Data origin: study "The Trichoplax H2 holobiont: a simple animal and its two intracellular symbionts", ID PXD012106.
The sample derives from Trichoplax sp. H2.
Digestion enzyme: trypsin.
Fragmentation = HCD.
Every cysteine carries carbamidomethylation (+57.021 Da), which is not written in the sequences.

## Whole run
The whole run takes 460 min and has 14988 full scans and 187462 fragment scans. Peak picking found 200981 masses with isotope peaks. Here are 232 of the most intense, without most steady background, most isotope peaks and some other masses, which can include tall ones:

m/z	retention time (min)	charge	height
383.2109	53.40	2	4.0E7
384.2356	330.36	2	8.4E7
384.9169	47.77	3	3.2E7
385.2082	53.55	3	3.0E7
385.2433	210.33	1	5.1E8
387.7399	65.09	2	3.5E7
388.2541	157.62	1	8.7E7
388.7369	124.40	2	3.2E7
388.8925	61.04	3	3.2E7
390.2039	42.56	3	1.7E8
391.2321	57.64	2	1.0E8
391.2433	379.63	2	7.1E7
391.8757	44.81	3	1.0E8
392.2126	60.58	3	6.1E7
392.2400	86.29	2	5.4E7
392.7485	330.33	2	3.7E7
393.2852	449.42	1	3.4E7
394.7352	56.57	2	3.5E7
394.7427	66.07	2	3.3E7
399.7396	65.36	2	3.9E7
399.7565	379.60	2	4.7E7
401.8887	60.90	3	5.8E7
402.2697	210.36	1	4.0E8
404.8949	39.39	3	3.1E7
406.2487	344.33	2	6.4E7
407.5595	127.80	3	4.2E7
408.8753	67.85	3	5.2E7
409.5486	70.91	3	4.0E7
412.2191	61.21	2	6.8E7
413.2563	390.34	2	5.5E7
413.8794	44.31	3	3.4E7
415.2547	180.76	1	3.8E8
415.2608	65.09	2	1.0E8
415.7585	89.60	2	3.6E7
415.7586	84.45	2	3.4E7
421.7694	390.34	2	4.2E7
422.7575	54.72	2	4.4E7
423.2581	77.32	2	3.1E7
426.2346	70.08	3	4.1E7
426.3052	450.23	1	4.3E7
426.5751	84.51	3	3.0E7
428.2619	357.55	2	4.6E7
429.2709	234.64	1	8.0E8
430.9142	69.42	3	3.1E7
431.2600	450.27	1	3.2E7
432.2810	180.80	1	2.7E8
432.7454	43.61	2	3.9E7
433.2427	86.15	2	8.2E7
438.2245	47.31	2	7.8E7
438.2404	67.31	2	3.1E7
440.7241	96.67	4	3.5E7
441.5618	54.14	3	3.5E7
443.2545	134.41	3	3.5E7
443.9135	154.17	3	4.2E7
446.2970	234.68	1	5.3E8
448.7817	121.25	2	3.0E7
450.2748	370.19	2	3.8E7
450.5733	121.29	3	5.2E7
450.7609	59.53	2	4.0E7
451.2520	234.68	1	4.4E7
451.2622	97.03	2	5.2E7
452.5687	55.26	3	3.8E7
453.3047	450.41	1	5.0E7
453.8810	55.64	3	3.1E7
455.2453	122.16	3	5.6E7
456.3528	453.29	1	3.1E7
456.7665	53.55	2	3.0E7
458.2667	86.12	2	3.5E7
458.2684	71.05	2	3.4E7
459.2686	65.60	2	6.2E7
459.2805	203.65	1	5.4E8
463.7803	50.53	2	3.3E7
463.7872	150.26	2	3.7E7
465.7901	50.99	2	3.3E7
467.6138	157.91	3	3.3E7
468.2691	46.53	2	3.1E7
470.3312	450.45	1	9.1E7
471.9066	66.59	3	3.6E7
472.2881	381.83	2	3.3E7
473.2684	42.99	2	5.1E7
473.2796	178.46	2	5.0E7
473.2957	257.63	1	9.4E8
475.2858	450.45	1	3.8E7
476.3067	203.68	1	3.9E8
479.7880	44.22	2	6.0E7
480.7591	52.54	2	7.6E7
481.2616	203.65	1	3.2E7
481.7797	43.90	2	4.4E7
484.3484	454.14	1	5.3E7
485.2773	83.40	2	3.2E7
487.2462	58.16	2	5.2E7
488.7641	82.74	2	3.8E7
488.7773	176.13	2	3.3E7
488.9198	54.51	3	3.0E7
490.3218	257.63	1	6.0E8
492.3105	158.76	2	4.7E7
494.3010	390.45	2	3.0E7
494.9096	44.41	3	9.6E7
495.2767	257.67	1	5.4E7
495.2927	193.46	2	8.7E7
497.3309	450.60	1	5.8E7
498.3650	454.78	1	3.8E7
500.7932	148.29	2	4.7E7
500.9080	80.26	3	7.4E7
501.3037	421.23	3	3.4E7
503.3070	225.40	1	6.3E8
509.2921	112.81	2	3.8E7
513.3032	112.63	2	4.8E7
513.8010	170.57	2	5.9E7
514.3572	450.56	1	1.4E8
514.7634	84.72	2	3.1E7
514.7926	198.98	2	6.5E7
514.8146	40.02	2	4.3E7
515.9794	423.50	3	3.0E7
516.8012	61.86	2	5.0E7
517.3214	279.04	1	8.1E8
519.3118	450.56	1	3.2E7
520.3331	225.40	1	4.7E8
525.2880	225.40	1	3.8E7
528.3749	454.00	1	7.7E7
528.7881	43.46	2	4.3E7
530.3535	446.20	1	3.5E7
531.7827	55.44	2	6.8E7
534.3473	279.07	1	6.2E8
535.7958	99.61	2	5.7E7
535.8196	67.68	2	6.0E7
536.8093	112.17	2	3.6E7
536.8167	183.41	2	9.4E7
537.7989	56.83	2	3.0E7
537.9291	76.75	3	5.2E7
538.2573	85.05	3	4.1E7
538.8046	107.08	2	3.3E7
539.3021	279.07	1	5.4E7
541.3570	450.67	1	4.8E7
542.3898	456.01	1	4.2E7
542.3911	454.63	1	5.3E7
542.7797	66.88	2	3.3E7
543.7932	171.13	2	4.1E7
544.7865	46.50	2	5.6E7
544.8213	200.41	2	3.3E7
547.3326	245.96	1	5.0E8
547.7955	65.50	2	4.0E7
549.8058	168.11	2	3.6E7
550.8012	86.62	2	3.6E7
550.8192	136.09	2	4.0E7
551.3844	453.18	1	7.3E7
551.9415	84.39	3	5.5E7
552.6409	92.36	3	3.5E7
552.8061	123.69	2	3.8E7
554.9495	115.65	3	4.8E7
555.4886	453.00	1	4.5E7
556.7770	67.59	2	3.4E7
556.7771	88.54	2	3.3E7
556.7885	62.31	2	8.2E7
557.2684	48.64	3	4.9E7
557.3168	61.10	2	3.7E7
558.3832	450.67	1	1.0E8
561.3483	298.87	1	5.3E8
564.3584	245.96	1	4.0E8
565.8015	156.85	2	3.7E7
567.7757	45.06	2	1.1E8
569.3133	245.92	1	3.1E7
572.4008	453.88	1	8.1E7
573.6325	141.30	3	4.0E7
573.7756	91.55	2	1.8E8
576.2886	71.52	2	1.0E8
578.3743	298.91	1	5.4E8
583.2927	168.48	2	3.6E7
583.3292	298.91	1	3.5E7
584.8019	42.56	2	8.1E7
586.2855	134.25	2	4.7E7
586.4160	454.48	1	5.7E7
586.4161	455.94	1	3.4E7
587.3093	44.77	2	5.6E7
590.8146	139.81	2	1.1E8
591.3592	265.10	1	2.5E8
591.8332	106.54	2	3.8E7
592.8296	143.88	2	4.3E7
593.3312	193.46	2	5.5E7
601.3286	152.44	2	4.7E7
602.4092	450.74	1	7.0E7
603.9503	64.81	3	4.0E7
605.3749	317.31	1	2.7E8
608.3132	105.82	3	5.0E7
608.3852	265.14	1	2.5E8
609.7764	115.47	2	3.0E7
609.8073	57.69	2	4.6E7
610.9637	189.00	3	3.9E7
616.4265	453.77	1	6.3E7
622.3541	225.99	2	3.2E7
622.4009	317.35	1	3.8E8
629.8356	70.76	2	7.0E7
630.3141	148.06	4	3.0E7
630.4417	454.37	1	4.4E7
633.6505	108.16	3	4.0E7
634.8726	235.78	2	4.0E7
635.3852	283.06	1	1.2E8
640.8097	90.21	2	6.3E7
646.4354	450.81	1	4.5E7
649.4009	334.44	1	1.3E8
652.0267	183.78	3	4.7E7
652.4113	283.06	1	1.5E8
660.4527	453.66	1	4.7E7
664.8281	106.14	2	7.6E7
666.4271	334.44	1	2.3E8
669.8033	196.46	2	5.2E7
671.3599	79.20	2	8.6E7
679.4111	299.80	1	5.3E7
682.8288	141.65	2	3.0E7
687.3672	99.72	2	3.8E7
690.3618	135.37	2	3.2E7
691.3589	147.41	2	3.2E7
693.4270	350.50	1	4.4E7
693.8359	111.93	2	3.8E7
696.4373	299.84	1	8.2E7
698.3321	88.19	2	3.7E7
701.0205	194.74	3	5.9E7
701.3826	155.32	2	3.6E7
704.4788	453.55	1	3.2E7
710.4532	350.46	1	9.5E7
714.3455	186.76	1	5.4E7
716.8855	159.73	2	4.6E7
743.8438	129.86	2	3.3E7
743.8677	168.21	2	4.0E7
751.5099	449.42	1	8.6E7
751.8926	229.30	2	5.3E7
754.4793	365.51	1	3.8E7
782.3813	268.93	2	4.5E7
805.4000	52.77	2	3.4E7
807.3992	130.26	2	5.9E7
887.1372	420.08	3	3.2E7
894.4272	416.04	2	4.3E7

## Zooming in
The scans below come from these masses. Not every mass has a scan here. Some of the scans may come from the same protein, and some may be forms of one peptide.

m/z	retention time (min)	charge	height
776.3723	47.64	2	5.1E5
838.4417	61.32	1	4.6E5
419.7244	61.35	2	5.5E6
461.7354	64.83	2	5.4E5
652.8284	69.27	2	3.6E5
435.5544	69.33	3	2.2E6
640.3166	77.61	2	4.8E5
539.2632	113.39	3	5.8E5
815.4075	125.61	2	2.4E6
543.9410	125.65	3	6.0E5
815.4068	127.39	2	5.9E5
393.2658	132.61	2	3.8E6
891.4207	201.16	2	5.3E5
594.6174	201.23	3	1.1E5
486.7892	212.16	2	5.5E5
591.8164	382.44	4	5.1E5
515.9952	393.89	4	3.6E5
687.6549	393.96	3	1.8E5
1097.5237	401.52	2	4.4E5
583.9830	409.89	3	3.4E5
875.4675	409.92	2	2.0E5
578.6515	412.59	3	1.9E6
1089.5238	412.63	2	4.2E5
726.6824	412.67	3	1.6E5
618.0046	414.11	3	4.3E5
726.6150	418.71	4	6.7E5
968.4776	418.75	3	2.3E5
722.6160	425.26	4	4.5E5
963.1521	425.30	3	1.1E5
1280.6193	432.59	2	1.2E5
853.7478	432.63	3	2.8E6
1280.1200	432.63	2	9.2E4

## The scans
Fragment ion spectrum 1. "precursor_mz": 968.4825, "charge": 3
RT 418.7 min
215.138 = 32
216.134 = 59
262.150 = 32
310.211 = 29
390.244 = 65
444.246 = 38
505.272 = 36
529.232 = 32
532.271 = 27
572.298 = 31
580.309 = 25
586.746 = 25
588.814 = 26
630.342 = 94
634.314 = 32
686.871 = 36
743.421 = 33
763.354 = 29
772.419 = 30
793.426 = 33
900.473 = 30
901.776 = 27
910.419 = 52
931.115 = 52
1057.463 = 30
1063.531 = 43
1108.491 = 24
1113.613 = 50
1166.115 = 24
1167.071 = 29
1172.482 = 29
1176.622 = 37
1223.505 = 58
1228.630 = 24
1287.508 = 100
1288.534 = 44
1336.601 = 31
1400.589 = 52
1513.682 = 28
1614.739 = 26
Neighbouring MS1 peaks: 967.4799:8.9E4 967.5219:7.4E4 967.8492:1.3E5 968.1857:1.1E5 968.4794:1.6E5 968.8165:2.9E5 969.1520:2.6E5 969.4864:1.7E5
Leading candidate: ISKDQTVQYILTLIDDM(+15.99)FEEDKSR (0.99)
Assignments: 1287.508 (y10), 390.244 (y3), 216.134 (int SK), 1223.505 (y10-CH4SO), 910.419 (y7), 1400.589 (y11), 1063.531 (b9), 444.246 (b4), 1176.622 (b10), 686.871 (b12-H2O++), 505.272 (y4), 743.421 (b13-H2O++), 529.232 (y8++), 215.138 (int LT), 262.150 (y2), 634.314 (y5), 1336.601 (y11-CH4SO), 572.298 (b5), 900.473 (b8), 1057.463 (y8), 772.419 (b7), 1172.482 (y9), 763.354 (y6), 1513.682 (y12), 532.271 (b9++), 901.776 (y22+++), 588.814 (b10++), 1614.739 (y13), 580.309 (b10-NH3++), 586.746 (y9++), 1108.491 (y9-CH4SO)

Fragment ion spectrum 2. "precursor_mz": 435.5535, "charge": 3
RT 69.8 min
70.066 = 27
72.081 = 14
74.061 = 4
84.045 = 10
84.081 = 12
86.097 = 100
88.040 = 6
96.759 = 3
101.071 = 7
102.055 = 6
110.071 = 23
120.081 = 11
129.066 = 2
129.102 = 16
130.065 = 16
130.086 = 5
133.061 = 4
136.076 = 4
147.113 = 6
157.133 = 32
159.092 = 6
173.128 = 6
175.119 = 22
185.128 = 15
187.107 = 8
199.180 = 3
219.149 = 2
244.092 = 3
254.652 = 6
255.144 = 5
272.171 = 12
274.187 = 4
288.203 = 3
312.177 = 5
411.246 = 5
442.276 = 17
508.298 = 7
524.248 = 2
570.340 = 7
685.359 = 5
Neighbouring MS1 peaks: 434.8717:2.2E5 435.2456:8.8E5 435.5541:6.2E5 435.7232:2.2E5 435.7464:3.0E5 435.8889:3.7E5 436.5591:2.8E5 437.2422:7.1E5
Leading candidate: SGHLEWSPVHR (0.95)
Assignments: 86.097 (Imm-L/I), 70.066 (Imm-P), 110.071 (Imm-H), 175.119 (y1), 72.081 (Imm-V), 84.045 (Imm-E-H2O), 508.298 (y4), 159.092 (Imm-W), 102.055 (Imm-E), 254.652 (y4++), 312.177 (y2), 411.246 (y3), 524.248 (b5)

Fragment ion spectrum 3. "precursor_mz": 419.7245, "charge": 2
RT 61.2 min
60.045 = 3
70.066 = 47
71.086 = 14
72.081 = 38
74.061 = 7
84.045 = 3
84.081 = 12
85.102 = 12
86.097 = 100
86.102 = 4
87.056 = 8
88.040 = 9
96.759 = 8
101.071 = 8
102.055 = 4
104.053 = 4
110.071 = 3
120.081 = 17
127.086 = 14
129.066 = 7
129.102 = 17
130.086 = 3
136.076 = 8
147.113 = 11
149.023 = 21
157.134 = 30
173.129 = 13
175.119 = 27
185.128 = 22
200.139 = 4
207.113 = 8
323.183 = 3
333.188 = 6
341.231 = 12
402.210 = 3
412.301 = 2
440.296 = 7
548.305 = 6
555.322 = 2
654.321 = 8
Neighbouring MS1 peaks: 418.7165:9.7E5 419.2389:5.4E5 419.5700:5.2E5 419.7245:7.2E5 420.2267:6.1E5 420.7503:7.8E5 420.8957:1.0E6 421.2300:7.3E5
Leading candidate: LASFSSAR (0.85)
Assignments: 86.097 (Imm-L/I), 157.134 (a2), 175.119 (y1), 185.128 (b2), 120.081 (Imm-F), 654.321 (y6), 333.188 (y3), 60.045 (Imm-S), 402.210 (y4-H2O)
Probable second peptide in the scan: RALVDGPSTNVK/3 at m/z 419.57, with 147.113 (y1), 341.231 (b3), 440.296 (b4), 548.305 (y5), 555.322 (b5)

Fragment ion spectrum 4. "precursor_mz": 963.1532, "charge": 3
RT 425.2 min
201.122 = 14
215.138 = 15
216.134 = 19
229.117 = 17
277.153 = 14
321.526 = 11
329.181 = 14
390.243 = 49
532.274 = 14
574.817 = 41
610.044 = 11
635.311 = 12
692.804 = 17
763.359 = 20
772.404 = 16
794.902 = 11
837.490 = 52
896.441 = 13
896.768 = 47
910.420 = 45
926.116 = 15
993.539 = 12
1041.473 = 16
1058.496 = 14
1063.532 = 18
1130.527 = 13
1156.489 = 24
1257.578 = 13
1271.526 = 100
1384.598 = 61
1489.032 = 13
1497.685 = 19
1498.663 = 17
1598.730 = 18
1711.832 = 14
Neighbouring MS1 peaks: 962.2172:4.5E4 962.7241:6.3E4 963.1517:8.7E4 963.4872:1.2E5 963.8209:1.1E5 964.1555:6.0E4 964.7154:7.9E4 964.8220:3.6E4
Compared with scan 1, the neutral mass is about 15.99 Da lighter. Shared peaks include that scan's b9, b9++, y3, y6 and y7. Moved by the same mass: scan 1's y8 to 1041.473, y9 to 1156.489, y10 to 1271.526, y11 to 1384.598, y12 to 1497.685.
Leading candidate: ISKDQTVQYILTLIDDMFEEDKSR (0.99)
Assignments: 1271.526 (y10), 1384.598 (y11), 390.243 (y3), 910.420 (y7), 1156.489 (y9), 763.359 (y6), 1497.685 (y12), 216.134 (int SK), 1598.730 (y13), 1063.532 (b9), 229.117 (int ID), 692.804 (y11++), 1041.473 (y8), 215.138 (int LT), 201.122 (b2), 1711.832 (y14), 277.153 (int YI), 532.274 (b9++), 329.181 (int QTV), 1058.496 (y17++), 896.441 (y22+++)

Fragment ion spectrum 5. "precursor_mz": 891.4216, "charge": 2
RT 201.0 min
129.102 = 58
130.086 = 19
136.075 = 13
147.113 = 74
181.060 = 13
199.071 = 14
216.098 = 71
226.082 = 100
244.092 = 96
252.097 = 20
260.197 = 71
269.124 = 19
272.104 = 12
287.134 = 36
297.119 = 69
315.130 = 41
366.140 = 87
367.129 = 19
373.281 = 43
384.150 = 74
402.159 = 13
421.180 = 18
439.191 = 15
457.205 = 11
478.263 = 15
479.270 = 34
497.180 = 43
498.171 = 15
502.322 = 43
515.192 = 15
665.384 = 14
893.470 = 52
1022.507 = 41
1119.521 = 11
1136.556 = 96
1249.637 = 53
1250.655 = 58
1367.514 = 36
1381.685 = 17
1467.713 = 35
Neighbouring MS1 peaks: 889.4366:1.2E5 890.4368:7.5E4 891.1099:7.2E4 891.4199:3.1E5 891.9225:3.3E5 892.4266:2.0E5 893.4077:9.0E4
Leading candidate: ENASMLNENNYEILK (0.99)
Assignments: 226.082 (b2-H2O), 1136.556 (y9), 244.092 (b2), 384.150 (b4-H2O), 147.113 (y1), 216.098 (a2), 260.197 (y2), 297.119 (b3-H2O), 129.102 (y1-H2O), 1249.637 (y10), 893.470 (y7), 502.322 (y4), 373.281 (y3), 315.130 (b3), 1022.507 (y8), 287.134 (a3), 1467.713 (y12), 130.086 (y1-NH3), 515.192 (b5-H2O), 665.384 (y5), 402.159 (b4), 136.075 (Imm-Y), 1119.521 (y9-NH3)

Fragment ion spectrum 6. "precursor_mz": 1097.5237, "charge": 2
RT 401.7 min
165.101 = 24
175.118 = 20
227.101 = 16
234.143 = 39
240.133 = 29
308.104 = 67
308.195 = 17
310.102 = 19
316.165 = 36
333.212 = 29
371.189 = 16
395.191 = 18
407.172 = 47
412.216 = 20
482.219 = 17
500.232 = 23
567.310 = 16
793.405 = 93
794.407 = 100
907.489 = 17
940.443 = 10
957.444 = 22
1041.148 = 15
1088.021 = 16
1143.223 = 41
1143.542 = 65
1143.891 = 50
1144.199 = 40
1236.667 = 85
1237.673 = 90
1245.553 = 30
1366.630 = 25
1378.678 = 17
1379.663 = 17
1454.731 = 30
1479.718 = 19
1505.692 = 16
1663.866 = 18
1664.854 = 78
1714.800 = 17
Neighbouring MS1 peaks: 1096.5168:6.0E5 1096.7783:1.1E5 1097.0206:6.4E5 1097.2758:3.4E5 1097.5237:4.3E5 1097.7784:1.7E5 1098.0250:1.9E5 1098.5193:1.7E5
Leading candidate: LSM(+15.99)NLNFLSTFDEYAGEVK (0.60)
Assignments: 1245.553 (y11), 1714.800 (y15-H2O), 1505.692 (y13)

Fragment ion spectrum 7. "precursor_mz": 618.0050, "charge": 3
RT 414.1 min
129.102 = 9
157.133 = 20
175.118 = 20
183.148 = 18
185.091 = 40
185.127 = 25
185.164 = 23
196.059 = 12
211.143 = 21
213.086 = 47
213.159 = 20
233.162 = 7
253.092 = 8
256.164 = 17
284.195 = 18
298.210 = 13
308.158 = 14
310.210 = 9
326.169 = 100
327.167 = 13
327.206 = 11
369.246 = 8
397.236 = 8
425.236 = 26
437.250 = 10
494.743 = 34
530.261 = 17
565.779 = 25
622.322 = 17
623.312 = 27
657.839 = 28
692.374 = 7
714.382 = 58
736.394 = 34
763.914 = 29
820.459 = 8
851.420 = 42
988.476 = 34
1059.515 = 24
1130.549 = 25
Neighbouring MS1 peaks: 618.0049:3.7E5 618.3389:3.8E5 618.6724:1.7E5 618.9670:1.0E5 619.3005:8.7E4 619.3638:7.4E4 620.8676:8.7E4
Leading candidate: DPLVLAIAAHDIGEYVR (0.99)
Assignments: 326.169 (b3), 714.382 (y13++), 213.086 (b2), 851.420 (y7), 185.091 (a2), 988.476 (y8), 736.394 (y6), 494.743 (y8++), 763.914 (y14++), 657.839 (y12++), 623.312 (y5), 425.236 (b4), 185.127 (int LA), 565.779 (y10++), 1130.549 (y10), 1059.515 (y9), 185.164 (int LV-CO), 211.143 (int PL), 157.133 (int LA-CO), 175.118 (y1), 213.159 (int LV), 284.195 (int VLA), 183.148 (int PL-CO), 622.322 (y11++), 256.164 (int AIA), 530.261 (y9++), 308.158 (b3-H2O), 298.210 (int LAI), 437.250 (y3), 310.210 (int PLV), 253.092 (int HD), 820.459 (y15++), 369.246 (int LAIA)

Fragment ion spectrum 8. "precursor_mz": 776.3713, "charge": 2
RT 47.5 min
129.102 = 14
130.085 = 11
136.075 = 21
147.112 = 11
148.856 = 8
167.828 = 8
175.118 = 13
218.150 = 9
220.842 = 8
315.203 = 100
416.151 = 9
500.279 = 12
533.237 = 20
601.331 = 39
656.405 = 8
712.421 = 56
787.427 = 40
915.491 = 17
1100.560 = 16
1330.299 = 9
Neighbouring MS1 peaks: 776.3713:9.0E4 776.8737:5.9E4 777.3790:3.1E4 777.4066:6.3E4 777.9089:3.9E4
Leading candidate: YGSGSGQQSVTGQPAK (0.99)
Assignments: 315.203 (y3), 787.427 (y8), 601.331 (y6), 136.075 (Imm-Y), 915.491 (y9), 1100.560 (y11), 129.102 (y1-H2O), 500.279 (y5), 130.085 (y1-NH3), 147.112 (y1), 218.150 (y2)

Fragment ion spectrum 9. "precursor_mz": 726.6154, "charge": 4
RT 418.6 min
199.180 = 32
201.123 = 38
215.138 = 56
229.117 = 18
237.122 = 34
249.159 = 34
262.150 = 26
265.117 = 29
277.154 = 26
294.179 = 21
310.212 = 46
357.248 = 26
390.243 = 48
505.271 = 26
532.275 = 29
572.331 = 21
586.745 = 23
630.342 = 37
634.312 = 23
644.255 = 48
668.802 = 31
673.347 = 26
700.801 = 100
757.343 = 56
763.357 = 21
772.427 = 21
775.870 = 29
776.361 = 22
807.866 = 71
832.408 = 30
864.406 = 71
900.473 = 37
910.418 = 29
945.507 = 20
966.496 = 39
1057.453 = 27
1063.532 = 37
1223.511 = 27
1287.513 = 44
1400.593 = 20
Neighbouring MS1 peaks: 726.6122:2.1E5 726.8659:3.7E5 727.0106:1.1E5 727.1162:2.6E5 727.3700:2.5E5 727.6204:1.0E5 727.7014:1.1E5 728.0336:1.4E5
The same neutral mass as scan 1, at another charge and at about the same time. Shared peaks include scan 1's y4, y5, y6, y7, y8, y9++, y10 and y11.
Leading candidate: ISKDQTVQYILTLIDDM(+15.99)FEEDKSR (0.99)
Assignments: 700.801 (y11++), 807.866 (y13++), 864.406 (y14++), 757.343 (y12++), 215.138 (int LT), 644.255 (y10++), 390.243 (y3), 1287.513 (y10), 201.123 (b2), 900.473 (b8), 1063.532 (b9), 249.159 (int YI-CO), 668.802 (y11-CH4SO++), 832.408 (y14-CH4SO++), 532.275 (b9++), 775.870 (y13-CH4SO++), 910.418 (y7), 1223.511 (y10-CH4SO), 1057.453 (y8), 277.154 (int YI), 262.150 (y2), 505.271 (y4), 673.347 (b6), 586.745 (y9++), 634.312 (y5), 763.357 (y6), 1400.593 (y11), 229.117 (int ID)

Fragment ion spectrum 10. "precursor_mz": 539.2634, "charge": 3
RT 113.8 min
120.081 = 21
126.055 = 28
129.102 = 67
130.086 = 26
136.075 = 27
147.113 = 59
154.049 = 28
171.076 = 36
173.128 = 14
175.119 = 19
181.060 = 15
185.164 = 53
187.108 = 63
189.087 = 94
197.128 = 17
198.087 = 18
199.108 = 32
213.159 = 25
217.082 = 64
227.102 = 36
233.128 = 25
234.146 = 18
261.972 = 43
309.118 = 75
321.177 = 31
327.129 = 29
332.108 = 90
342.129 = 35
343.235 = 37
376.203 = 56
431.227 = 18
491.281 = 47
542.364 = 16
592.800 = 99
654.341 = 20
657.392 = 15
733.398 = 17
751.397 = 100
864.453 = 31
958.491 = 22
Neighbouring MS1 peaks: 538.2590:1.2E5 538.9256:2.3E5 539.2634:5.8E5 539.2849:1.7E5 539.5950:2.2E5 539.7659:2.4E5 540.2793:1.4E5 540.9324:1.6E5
Leading candidate: no confident match

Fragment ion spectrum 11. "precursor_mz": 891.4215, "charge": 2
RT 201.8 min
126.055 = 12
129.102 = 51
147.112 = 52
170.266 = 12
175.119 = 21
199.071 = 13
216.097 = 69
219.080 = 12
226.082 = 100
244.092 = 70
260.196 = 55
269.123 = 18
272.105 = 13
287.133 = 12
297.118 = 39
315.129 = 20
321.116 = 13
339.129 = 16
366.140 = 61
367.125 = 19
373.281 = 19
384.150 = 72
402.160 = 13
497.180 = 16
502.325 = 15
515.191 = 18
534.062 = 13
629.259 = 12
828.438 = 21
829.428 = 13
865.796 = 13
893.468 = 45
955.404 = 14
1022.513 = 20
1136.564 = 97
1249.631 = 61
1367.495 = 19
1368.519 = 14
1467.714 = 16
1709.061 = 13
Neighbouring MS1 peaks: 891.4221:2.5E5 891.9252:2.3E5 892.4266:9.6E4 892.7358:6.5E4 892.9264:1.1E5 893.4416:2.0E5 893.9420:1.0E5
The same precursor as scan 5. Shared peaks include that scan's y2, y3, y4, y7, y8, y9, y10 and y12.
Leading candidate: ENASMLNENNYEILK (0.99)
Assignments: 226.082 (b2-H2O), 1136.564 (y9), 384.150 (b4-H2O), 244.092 (b2), 216.097 (a2), 1249.631 (y10), 260.196 (y2), 147.112 (y1), 129.102 (y1-H2O), 893.468 (y7), 297.118 (b3-H2O), 315.129 (b3), 1022.513 (y8), 373.281 (y3), 515.191 (b5-H2O), 1467.714 (y12), 502.325 (y4), 402.160 (b4), 219.080 (int SM), 629.259 (b6-NH3), 287.133 (a3)

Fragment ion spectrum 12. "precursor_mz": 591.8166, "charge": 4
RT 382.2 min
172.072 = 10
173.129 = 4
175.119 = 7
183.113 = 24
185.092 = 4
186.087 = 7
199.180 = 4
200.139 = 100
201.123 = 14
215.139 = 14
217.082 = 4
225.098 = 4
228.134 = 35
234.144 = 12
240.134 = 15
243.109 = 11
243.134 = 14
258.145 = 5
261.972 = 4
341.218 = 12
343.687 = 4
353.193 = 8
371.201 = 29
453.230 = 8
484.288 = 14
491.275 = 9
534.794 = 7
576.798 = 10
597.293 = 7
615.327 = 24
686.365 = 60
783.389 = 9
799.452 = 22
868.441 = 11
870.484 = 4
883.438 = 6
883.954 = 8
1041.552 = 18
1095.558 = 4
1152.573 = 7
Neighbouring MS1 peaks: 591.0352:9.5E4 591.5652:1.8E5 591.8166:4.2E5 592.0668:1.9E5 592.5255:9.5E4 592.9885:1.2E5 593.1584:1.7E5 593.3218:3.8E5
Leading candidate: NLLEKPSPSEVQGNALAMIHSK via the M+1 peak (0.99)
Assignments: 200.139 (a2), 686.365 (y6), 228.134 (b2), 371.201 (y3), 615.327 (y5), 799.452 (y7), 1041.552 (y10), 240.134 (int EK-H2O), 484.288 (y4), 243.134 (int LE), 215.139 (int LE-CO), 234.144 (y2), 341.218 (b3), 243.109 (int GNA), 172.072 (int GN), 576.798 (y11-NH3++), 453.230 (b4-NH3), 353.193 (y3-H2O), 1152.573 (y11-NH3), 186.087 (int QG), 883.438 (y17++), 258.145 (int EK), 225.098 (int HS), 870.484 (y8), 217.082 (int SE), 343.687 (y6++), 185.092 (int PS), 1095.558 (b10)

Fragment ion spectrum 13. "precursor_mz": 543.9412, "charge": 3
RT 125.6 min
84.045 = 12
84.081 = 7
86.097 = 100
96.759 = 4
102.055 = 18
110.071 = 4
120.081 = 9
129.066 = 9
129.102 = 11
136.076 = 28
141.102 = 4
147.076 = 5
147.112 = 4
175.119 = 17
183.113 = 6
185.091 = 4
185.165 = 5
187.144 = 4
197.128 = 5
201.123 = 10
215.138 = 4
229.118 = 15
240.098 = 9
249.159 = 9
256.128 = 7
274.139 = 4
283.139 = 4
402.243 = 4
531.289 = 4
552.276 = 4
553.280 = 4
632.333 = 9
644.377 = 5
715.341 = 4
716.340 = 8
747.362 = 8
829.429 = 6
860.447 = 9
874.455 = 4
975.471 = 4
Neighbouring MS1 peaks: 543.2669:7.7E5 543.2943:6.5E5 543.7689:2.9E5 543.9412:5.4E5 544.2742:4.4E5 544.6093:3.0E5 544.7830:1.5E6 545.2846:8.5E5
Leading candidate: SSVAPANETELEQVR (0.90)
Assignments: 86.097 (Imm-L/I), 102.055 (Imm-E), 175.119 (y1), 84.045 (Imm-E-H2O), 256.128 (b3-H2O), 147.076 (a2), 644.377 (y5), 402.243 (y3), 531.289 (y4), 874.455 (y7), 283.139 (int PAN), 274.139 (b3)

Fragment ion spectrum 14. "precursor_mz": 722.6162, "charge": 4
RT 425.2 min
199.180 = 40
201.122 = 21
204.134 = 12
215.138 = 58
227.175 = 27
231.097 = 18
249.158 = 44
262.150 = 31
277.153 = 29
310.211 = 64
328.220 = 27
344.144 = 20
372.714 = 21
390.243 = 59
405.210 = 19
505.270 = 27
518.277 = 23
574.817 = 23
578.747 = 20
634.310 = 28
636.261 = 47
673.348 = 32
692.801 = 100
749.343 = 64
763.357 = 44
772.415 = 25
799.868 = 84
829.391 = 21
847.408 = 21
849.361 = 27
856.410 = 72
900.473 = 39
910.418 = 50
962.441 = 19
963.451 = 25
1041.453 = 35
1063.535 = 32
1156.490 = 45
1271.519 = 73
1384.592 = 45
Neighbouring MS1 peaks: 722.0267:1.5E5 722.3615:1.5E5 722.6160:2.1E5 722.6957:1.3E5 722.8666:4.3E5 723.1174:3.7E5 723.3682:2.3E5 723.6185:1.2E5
The same neutral mass as scan 4, in a different charge state and at about the same time. Recurring here: that scan's y3, y6, y7, y8, y9, y10, y11 and y11++.
Leading candidate: ISKDQTVQYILTLIDDMFEEDKSR (0.99)
Assignments: 692.801 (y11++), 799.868 (y13++), 1271.519 (y10), 856.410 (y14++), 749.343 (y12++), 310.211 (int ILT-H2O), 390.243 (y3), 215.138 (int LT), 910.418 (y7), 636.261 (y10++), 1384.592 (y11), 1156.490 (y9), 763.357 (y6), 249.158 (int YI-CO), 199.180 (int IL-CO), 900.473 (b8), 1041.453 (y8), 1063.535 (b9), 673.348 (b6), 262.150 (y2), 277.153 (int YI), 634.310 (y5), 505.270 (y4), 328.220 (int ILT), 227.175 (int IL), 772.415 (b7), 201.122 (b2), 847.408 (y14-H2O++), 344.144 (int IDD), 578.747 (y9++), 405.210 (int QYI)

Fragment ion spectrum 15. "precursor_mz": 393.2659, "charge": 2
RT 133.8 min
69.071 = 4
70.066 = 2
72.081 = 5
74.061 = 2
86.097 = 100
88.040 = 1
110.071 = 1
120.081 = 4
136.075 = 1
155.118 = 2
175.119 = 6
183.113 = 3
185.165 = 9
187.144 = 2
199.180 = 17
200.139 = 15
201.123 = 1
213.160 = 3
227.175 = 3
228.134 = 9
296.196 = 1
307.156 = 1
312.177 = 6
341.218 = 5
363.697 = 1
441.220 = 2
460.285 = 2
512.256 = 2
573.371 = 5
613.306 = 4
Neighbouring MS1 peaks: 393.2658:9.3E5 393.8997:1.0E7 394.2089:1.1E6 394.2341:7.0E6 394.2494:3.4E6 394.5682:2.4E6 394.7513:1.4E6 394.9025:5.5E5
Leading candidate: IVLATLR (0.85)
Assignments: 86.097 (Imm-L/I), 185.165 (a2), 175.119 (y1), 72.081 (Imm-V), 573.371 (y5), 213.160 (b2), 460.285 (y4), 74.061 (Imm-T)
Probable second peptide in the scan: IINLLTAEHR/3 at m/z 393.90, with 227.175 (b2), 312.177 (y2), 341.218 (b3), 441.220 (y3), 512.256 (y4), 613.306 (y5)

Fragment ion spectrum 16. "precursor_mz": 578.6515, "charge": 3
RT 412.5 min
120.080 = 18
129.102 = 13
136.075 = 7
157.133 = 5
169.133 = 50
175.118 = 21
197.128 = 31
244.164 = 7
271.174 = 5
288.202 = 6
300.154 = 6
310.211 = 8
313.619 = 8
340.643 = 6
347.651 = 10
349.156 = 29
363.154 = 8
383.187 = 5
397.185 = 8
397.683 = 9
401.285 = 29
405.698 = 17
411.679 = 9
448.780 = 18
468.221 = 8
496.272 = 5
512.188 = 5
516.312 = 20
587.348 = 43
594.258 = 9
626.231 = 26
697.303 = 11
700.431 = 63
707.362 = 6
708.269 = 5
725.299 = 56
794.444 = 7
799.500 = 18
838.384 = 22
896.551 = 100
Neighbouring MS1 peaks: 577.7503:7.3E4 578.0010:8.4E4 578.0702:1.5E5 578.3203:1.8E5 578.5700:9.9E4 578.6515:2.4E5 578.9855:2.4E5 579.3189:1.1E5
Leading candidate: MNEHNVIPVLADILR (0.99)
Assignments: 896.551 (y8), 700.431 (y6), 725.299 (b6), 169.133 (int PV-CO), 587.348 (y5), 197.128 (int PV), 401.285 (y3), 626.231 (b5), 838.384 (b7), 175.118 (y1), 516.312 (y4), 448.780 (y8++), 799.500 (y7), 697.303 (a6), 468.221 (b8++), 313.619 (b5++), 310.211 (int VIP), 363.154 (b6++), 300.154 (int LAD), 288.202 (y2), 708.269 (b6-NH3), 512.188 (b4), 496.272 (int PVLAD), 271.174 (y2-NH3)

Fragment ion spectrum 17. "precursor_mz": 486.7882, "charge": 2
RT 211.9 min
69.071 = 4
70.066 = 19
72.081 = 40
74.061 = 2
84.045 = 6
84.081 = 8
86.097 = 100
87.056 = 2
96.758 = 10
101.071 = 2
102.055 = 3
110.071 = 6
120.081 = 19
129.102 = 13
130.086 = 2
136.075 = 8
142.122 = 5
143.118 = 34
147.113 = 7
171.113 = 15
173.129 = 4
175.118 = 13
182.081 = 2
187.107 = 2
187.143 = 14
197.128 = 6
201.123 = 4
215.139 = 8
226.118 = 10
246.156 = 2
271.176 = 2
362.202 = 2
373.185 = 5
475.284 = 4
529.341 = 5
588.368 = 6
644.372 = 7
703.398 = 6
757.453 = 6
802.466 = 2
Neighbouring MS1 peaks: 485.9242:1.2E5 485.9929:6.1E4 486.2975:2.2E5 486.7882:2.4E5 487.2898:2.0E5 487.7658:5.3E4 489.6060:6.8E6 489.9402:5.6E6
Leading candidate: GLVDLLNTK (0.99)
Assignments: 86.097 (Imm-L/I), 72.081 (Imm-V), 143.118 (a2), 171.113 (b2), 129.102 (y1-H2O), 84.081 (Imm-K-NH3), 147.113 (y1), 703.398 (y6), 588.368 (y5), 475.284 (y4), 87.056 (Imm-N), 74.061 (Imm-T), 362.202 (y3), 802.466 (y7), 130.086 (y1-NH3)

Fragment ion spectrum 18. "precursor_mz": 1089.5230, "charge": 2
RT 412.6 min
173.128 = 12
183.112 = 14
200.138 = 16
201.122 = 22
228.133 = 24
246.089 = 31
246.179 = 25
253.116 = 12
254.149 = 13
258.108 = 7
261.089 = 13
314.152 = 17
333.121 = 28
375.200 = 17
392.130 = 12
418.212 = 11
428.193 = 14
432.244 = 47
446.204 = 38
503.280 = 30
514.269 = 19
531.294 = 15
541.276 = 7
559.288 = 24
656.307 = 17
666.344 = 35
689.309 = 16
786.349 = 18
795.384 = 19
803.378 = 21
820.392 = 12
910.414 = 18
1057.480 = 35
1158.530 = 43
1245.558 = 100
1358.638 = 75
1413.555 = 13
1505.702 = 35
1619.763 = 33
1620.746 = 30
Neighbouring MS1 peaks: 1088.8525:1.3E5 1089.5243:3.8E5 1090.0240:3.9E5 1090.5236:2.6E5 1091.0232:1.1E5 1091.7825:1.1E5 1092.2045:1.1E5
Leading candidate: LSMNLNFLSTFDEYAGEVK (0.99)
Assignments: 1245.558 (y11), 1358.638 (y12), 432.244 (y4), 1158.530 (y10), 446.204 (b4), 1057.480 (y9), 1505.702 (y13), 666.344 (y6), 1619.763 (y14), 246.089 (int MN), 503.280 (y5), 333.121 (int SMN), 246.179 (y2), 559.288 (b5), 228.133 (int NL), 201.122 (b2), 803.378 (b7-NH3), 795.384 (y7), 910.414 (y8), 375.200 (int LNF), 656.307 (b6-NH3), 314.152 (b3-H2O), 200.138 (int NL-CO), 531.294 (a5), 428.193 (b4-H2O), 183.112 (b2-H2O), 173.128 (a2), 820.392 (b7), 418.212 (a4), 258.108 (int AGE), 541.276 (b5-H2O)

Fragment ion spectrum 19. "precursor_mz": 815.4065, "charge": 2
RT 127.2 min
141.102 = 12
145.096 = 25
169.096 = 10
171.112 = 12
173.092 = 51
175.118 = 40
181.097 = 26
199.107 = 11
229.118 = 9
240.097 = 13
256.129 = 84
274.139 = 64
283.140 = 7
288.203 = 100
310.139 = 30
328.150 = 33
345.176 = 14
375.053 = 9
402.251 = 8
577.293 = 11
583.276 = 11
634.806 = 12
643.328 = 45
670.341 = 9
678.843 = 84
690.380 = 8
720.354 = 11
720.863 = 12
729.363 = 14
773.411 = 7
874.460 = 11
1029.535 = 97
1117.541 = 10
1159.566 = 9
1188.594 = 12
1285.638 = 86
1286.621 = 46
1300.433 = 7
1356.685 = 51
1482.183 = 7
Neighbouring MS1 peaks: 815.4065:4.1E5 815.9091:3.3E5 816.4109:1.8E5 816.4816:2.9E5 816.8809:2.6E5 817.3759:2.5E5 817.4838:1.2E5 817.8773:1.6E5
The same neutral mass as scan 13, in a different charge state, but 2 min later. The peaks in common include that scan's b3, y1, y3 and y7.
Leading candidate: SSVAPANETELEQVR (0.99)
Assignments: 1285.638 (y11), 678.843 (y12++), 256.129 (b3-H2O), 274.139 (b3), 1356.685 (y12), 643.328 (y11++), 175.118 (y1), 345.176 (b4), 141.102 (int AP-CO), 1188.594 (y10), 634.806 (y11-NH3++), 171.112 (int VA), 874.460 (y7), 1117.541 (y9), 169.096 (int AP), 670.341 (y12-NH3++), 402.251 (y3), 773.411 (y6), 283.140 (int PAN)

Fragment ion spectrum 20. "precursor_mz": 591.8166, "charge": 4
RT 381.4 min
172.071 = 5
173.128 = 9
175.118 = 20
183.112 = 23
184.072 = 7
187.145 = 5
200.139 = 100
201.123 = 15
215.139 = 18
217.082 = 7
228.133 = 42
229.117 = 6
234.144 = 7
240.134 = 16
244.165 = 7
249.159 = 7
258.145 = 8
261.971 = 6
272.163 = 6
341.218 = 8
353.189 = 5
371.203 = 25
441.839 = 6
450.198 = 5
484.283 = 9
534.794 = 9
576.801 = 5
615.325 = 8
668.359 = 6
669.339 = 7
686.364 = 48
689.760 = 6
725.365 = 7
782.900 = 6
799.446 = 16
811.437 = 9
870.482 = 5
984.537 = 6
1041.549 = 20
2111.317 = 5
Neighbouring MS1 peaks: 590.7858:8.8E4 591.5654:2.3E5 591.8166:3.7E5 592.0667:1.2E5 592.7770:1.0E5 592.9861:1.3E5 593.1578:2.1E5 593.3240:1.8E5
Leading candidate: NLLEKPSPSEVQGNALAMIHSK via the M+1 peak (0.99)
Assignments: 200.139 (a2), 686.364 (y6), 228.133 (b2), 371.203 (y3), 1041.549 (y10), 799.446 (y7), 240.134 (int EK-H2O), 201.123 (int EV-CO), 484.283 (y4), 258.145 (int EK), 615.325 (y5), 341.218 (b3), 234.144 (y2), 669.339 (y6-NH3), 217.082 (int SE), 229.117 (int EV), 782.900 (b15++), 668.359 (y6-H2O), 172.071 (int GN), 353.189 (y3-H2O), 870.482 (y8)

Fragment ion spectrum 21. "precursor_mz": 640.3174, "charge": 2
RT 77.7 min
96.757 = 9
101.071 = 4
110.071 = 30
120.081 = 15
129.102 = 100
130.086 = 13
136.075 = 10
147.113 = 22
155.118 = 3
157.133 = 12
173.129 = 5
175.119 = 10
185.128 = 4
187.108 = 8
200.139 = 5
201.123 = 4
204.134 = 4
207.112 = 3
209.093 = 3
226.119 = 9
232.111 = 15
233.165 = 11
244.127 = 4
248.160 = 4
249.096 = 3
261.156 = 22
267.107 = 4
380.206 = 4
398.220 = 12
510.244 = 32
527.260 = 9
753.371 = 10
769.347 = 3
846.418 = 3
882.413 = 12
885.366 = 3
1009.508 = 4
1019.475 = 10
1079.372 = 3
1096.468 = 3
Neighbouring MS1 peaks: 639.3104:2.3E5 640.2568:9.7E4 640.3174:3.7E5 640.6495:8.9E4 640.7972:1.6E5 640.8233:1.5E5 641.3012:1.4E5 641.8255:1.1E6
Leading candidate: LFHEYTEVNK (0.99)
Assignments: 129.102 (y1-H2O), 510.244 (b8++), 110.071 (Imm-H), 147.113 (y1), 261.156 (b2), 120.081 (Imm-F), 130.086 (y1-NH3), 398.220 (b3), 882.413 (y7), 233.165 (a2), 1019.475 (b8), 753.371 (y6), 136.075 (Imm-Y), 527.260 (b4), 244.127 (y2-NH3), 267.107 (int HE), 380.206 (b3-H2O), 249.096 (int HE-H2O)

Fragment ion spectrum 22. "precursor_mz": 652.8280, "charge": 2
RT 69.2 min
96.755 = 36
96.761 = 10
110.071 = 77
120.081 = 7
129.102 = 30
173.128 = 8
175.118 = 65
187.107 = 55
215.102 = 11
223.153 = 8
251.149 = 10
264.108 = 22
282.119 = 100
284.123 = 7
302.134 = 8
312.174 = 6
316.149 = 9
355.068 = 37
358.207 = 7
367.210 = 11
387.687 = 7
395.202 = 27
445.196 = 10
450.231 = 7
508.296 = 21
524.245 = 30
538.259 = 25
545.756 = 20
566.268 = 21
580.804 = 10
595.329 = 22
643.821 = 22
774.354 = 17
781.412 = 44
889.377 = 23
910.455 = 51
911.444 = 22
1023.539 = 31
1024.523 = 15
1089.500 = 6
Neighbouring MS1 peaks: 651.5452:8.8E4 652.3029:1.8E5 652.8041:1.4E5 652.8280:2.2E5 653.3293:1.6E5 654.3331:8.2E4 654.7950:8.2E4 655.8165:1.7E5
Same neutral mass as scan 2, in a different charge state. The peaks in common include that scan's b5, y1, y2 and y4.
Leading candidate: SGHLEWSPVHR (0.99)
Assignments: 282.119 (b3), 110.071 (Imm-H), 175.118 (y1), 910.455 (y7), 781.412 (y6), 1023.539 (y8), 524.245 (b5), 395.202 (b4), 264.108 (b3-H2O), 595.329 (y5), 643.821 (parent-H2O++), 566.268 (int HLEW), 508.296 (y4), 367.210 (a4), 580.804 (y9++), 251.149 (int HL), 223.153 (int HL-CO), 312.174 (y2)

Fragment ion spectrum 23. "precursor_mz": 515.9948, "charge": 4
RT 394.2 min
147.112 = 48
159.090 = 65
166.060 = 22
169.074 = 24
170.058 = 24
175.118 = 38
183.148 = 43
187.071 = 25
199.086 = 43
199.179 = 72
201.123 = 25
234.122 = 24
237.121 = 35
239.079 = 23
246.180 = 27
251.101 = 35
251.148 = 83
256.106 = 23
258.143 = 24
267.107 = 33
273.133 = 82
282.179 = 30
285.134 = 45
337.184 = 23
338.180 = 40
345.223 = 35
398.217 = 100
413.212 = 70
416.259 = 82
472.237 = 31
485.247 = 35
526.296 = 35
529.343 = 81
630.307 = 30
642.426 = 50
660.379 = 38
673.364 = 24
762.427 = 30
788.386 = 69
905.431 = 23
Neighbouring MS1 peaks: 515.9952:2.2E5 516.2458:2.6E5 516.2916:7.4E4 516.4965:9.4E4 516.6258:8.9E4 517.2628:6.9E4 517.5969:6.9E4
Leading candidate: NWADSDIKDDIDFIHEK (0.90)
Assignments: 398.217 (int FIH), 273.133 (a2), 413.212 (y3), 788.386 (y6), 159.090 (Imm-W), 147.112 (y1), 526.296 (y4), 472.237 (int DIKD), 630.307 (y10++), 673.364 (y5), 258.143 (y2-H2O), 337.184 (y5++)

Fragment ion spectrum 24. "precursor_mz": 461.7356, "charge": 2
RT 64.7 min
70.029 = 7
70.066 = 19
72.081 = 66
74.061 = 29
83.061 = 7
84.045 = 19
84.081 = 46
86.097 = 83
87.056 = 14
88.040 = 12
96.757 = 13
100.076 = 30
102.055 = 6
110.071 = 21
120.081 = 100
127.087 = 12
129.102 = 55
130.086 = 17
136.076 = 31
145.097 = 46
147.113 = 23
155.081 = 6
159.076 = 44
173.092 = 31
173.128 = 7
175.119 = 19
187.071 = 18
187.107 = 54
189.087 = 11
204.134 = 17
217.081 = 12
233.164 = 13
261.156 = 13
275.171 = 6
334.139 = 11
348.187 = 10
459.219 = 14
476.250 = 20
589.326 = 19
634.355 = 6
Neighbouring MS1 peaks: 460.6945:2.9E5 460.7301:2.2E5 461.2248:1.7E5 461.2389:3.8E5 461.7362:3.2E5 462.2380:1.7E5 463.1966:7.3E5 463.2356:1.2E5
Leading candidate: DAFIQNSK (0.99)
Assignments: 120.081 (Imm-F), 86.097 (Imm-L/I), 129.102 (y1-H2O), 84.081 (Imm-K-NH3), 159.076 (a2), 147.113 (y1), 476.250 (y4), 589.326 (y5), 84.045 (Imm-Q-NH3), 187.071 (b2), 130.086 (y1-NH3), 459.219 (y4-NH3), 87.056 (Imm-N), 88.040 (a1), 334.139 (b3), 348.187 (y3)

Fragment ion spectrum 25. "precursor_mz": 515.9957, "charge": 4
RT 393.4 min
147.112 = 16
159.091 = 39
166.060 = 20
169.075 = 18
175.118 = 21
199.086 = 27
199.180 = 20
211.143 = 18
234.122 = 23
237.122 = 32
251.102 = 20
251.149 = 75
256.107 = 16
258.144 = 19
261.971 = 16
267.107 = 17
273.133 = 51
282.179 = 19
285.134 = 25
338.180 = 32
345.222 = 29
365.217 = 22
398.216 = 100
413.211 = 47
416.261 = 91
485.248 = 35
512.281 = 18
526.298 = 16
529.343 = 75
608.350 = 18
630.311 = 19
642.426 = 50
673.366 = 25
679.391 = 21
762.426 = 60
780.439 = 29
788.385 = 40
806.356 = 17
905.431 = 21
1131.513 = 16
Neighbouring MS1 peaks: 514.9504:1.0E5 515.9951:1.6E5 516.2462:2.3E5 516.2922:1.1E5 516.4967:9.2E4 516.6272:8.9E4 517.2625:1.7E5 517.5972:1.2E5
Same precursor as scan 23. The peaks in common include that scan's y1, y3, y4, y5, y6 and y10++.
Leading candidate: NWADSDIKDDIDFIHEK (0.90)
Assignments: 398.216 (int FIH), 273.133 (a2), 413.211 (y3), 788.385 (y6), 159.091 (Imm-W), 673.366 (y5), 258.144 (y2-H2O), 630.311 (y10++), 526.298 (y4), 147.112 (y1), 1131.513 (y9)

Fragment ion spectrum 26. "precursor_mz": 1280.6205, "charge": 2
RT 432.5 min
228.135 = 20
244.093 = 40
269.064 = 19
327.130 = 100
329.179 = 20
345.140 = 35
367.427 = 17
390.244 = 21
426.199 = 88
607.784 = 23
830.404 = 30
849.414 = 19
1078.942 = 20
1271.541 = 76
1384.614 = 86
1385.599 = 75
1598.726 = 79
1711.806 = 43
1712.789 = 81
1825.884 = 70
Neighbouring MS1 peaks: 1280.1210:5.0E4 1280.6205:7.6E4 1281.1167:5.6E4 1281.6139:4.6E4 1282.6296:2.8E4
Leading candidate: DQTVQYILTLIDDMFEEDKSR via the M+1 peak (0.90)
Assignments: 327.130 (b3-H2O), 426.199 (b4-H2O), 1384.614 (y11), 1598.726 (y13), 1271.541 (y10), 1711.806 (y14), 244.093 (b2), 345.140 (b3), 830.404 (b7-H2O), 390.244 (y3), 329.179 (int QTV), 228.135 (int VQ)

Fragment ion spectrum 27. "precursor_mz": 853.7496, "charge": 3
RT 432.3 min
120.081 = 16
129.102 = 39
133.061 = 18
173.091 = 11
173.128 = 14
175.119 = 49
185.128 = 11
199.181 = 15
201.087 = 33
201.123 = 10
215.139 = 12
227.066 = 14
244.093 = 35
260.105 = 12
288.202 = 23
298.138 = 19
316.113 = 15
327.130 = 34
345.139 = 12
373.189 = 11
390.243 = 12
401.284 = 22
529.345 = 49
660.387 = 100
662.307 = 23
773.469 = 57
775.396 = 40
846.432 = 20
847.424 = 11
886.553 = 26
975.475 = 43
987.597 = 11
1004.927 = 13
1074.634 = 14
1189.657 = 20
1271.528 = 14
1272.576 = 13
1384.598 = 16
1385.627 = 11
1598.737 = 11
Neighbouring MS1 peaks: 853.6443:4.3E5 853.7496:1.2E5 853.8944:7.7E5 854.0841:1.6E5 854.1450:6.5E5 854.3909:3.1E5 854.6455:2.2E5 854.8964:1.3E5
Compared with scan 14, the neutral mass is about 328.21 Da lighter. Recurring here: scan 14's y3, y10 and y11. Moved by the same mass: scan 14's b6 to 345.139 (b3 here).
Leading candidate: DQTVQYILTLIDDMFEEDKSR (0.90)
Assignments: 175.119 (y1), 244.093 (b2), 327.130 (b3-H2O), 120.081 (Imm-F), 1384.598 (y11), 1271.528 (y10), 227.066 (b2-NH3), 345.139 (b3), 390.243 (y3), 1598.737 (y13)

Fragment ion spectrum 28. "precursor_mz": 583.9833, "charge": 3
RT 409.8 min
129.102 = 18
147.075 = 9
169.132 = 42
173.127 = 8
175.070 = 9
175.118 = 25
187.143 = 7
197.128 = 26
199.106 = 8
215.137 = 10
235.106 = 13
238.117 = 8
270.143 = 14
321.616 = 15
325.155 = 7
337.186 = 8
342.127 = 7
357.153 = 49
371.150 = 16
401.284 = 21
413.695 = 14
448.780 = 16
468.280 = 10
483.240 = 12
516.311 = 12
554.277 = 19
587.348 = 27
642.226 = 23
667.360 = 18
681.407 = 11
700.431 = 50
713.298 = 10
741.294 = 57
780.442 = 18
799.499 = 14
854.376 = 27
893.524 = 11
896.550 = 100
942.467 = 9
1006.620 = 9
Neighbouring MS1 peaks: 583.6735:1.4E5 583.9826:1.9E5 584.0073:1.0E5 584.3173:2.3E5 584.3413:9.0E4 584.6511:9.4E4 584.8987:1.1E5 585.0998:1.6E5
Relative to scan 16, this peptide measures about 16.00 Da heavier. Shared peaks include that scan's y1, y3, y4, y5, y6, y7, y8 and y8++. Shifted by that mass, divided by the ion's charge: scan 16's b5 to 642.226, b5++ to 321.616, b6 to 741.294, b6++ to 371.150, b7 to 854.376.
Leading candidate: M(+15.99)NEHNVIPVLADILR (0.99)
Assignments: 896.550 (y8), 741.294 (b6), 700.431 (y6), 169.132 (int PV-CO), 587.348 (y5), 854.376 (b7), 197.128 (int PV), 175.118 (y1), 642.226 (b5), 401.284 (y3), 448.780 (y8++), 371.150 (b6++), 321.616 (b5++), 799.499 (y7), 516.311 (y4), 713.298 (a6)

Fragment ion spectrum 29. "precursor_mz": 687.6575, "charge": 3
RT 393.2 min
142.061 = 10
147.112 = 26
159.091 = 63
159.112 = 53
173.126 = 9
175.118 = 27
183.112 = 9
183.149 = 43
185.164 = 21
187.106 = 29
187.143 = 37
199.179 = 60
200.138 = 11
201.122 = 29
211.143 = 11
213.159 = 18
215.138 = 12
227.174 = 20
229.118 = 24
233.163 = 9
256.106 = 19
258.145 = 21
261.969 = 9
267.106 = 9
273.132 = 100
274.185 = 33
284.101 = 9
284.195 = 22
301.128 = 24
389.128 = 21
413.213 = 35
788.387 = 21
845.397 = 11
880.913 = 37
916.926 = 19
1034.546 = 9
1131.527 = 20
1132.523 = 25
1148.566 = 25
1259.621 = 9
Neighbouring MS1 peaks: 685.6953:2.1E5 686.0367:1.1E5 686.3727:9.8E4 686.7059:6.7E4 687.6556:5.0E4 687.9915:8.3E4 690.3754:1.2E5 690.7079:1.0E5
Same neutral mass as scan 23, in a different charge state. Shared peaks include that scan's y1, y3 and y6.
Leading candidate: NWADSDIKDDIDFIHEK (0.90)
Assignments: 273.132 (a2), 159.091 (Imm-W), 880.913 (y15++), 413.213 (y3), 147.112 (y1), 1132.523 (y9 iso1), 301.128 (b2), 258.145 (y2-H2O), 389.128 (int ADSD), 788.387 (y6), 1131.527 (y9), 845.397 (y14++), 284.101 (b2-NH3), 1259.621 (y10)

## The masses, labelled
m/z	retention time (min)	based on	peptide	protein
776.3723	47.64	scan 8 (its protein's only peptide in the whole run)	YGSGSGQQSVTGQPAK	MIR domain-containing protein (B3S9Y2) (rests on one peptide)
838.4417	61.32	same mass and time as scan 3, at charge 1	LASFSSAR	V-type proton ATPase subunit H (B3S152)
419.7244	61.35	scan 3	LASFSSAR	V-type proton ATPase subunit H (B3S152)
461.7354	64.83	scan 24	DAFIQNSK	V-type proton ATPase subunit H (B3S152)
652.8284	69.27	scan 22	SGHLEWSPVHR	V-type proton ATPase subunit H (B3S152)
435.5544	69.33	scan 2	SGHLEWSPVHR	V-type proton ATPase subunit H (B3S152)
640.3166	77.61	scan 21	LFHEYTEVNK	V-type proton ATPase subunit H (B3S152)
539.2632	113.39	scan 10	not assigned	-
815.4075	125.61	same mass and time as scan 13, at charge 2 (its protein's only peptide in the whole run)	SSVAPANETELEQVR	Aquaglyceroporin-3 (B3RKX8) (rests on one peptide)
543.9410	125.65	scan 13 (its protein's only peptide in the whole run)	SSVAPANETELEQVR	Aquaglyceroporin-3 (B3RKX8) (rests on one peptide)
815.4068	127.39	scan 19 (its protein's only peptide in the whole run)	SSVAPANETELEQVR	Aquaglyceroporin-3 (B3RKX8) (rests on one peptide)
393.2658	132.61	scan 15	IVLATLR	V-type proton ATPase subunit H (B3S152)
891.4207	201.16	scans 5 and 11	ENASMLNENNYEILK	V-type proton ATPase subunit H (B3S152)
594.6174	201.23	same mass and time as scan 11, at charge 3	ENASMLNENNYEILK	V-type proton ATPase subunit H (B3S152)
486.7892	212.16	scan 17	GLVDLLNTK	V-type proton ATPase subunit H (B3S152)
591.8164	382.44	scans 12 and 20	NLLEKPSPSEVQGNALAMIHSK via the M+1 peak	V-type proton ATPase subunit H (B3S152)
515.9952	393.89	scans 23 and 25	NWADSDIKDDIDFIHEK	V-type proton ATPase subunit H (B3S152)
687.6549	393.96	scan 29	NWADSDIKDDIDFIHEK	V-type proton ATPase subunit H (B3S152)
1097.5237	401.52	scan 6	LSM(+15.99)NLNFLSTFDEYAGEVK (uncertain)	V-type proton ATPase subunit H (B3S152), if the peptide is right
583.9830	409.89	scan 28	M(+15.99)NEHNVIPVLADILR	V-type proton ATPase subunit H (B3S152)
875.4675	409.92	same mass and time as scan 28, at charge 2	M(+15.99)NEHNVIPVLADILR	V-type proton ATPase subunit H (B3S152)
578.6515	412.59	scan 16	MNEHNVIPVLADILR	V-type proton ATPase subunit H (B3S152)
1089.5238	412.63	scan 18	LSMNLNFLSTFDEYAGEVK	V-type proton ATPase subunit H (B3S152)
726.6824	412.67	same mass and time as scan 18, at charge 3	LSMNLNFLSTFDEYAGEVK	V-type proton ATPase subunit H (B3S152)
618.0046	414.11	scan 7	DPLVLAIAAHDIGEYVR	V-type proton ATPase subunit H (B3S152)
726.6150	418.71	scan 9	ISKDQTVQYILTLIDDM(+15.99)FEEDKSR	V-type proton ATPase subunit H (B3S152)
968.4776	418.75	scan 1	ISKDQTVQYILTLIDDM(+15.99)FEEDKSR	V-type proton ATPase subunit H (B3S152)
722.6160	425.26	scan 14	ISKDQTVQYILTLIDDMFEEDKSR	V-type proton ATPase subunit H (B3S152)
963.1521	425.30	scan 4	ISKDQTVQYILTLIDDMFEEDKSR	V-type proton ATPase subunit H (B3S152)
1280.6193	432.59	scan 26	DQTVQYILTLIDDMFEEDKSR via the M+1 peak	V-type proton ATPase subunit H (B3S152)
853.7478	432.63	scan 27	DQTVQYILTLIDDMFEEDKSR	V-type proton ATPase subunit H (B3S152)
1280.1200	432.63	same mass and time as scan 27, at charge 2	DQTVQYILTLIDDMFEEDKSR	V-type proton ATPase subunit H (B3S152)

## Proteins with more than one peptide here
- Scans 1, 2, 3, 4, 5, 7, 9, 11, 12, 14, 15, 16, 17, 18, 20, 21, 22, 23, 24, 25, 26, 27, 28 and 29: 14 peptides of V-type proton ATPase subunit H (TRIADDRAFT_36227, B3S152, Trichoplax adhaerens). These scans cover residues 45-52, 66-89, 92-101, 131-138, 191-199, 225-239, 249-277, 289-335, 342-356 and 367-383 of its 448 residues. Scan 6 may belong here too.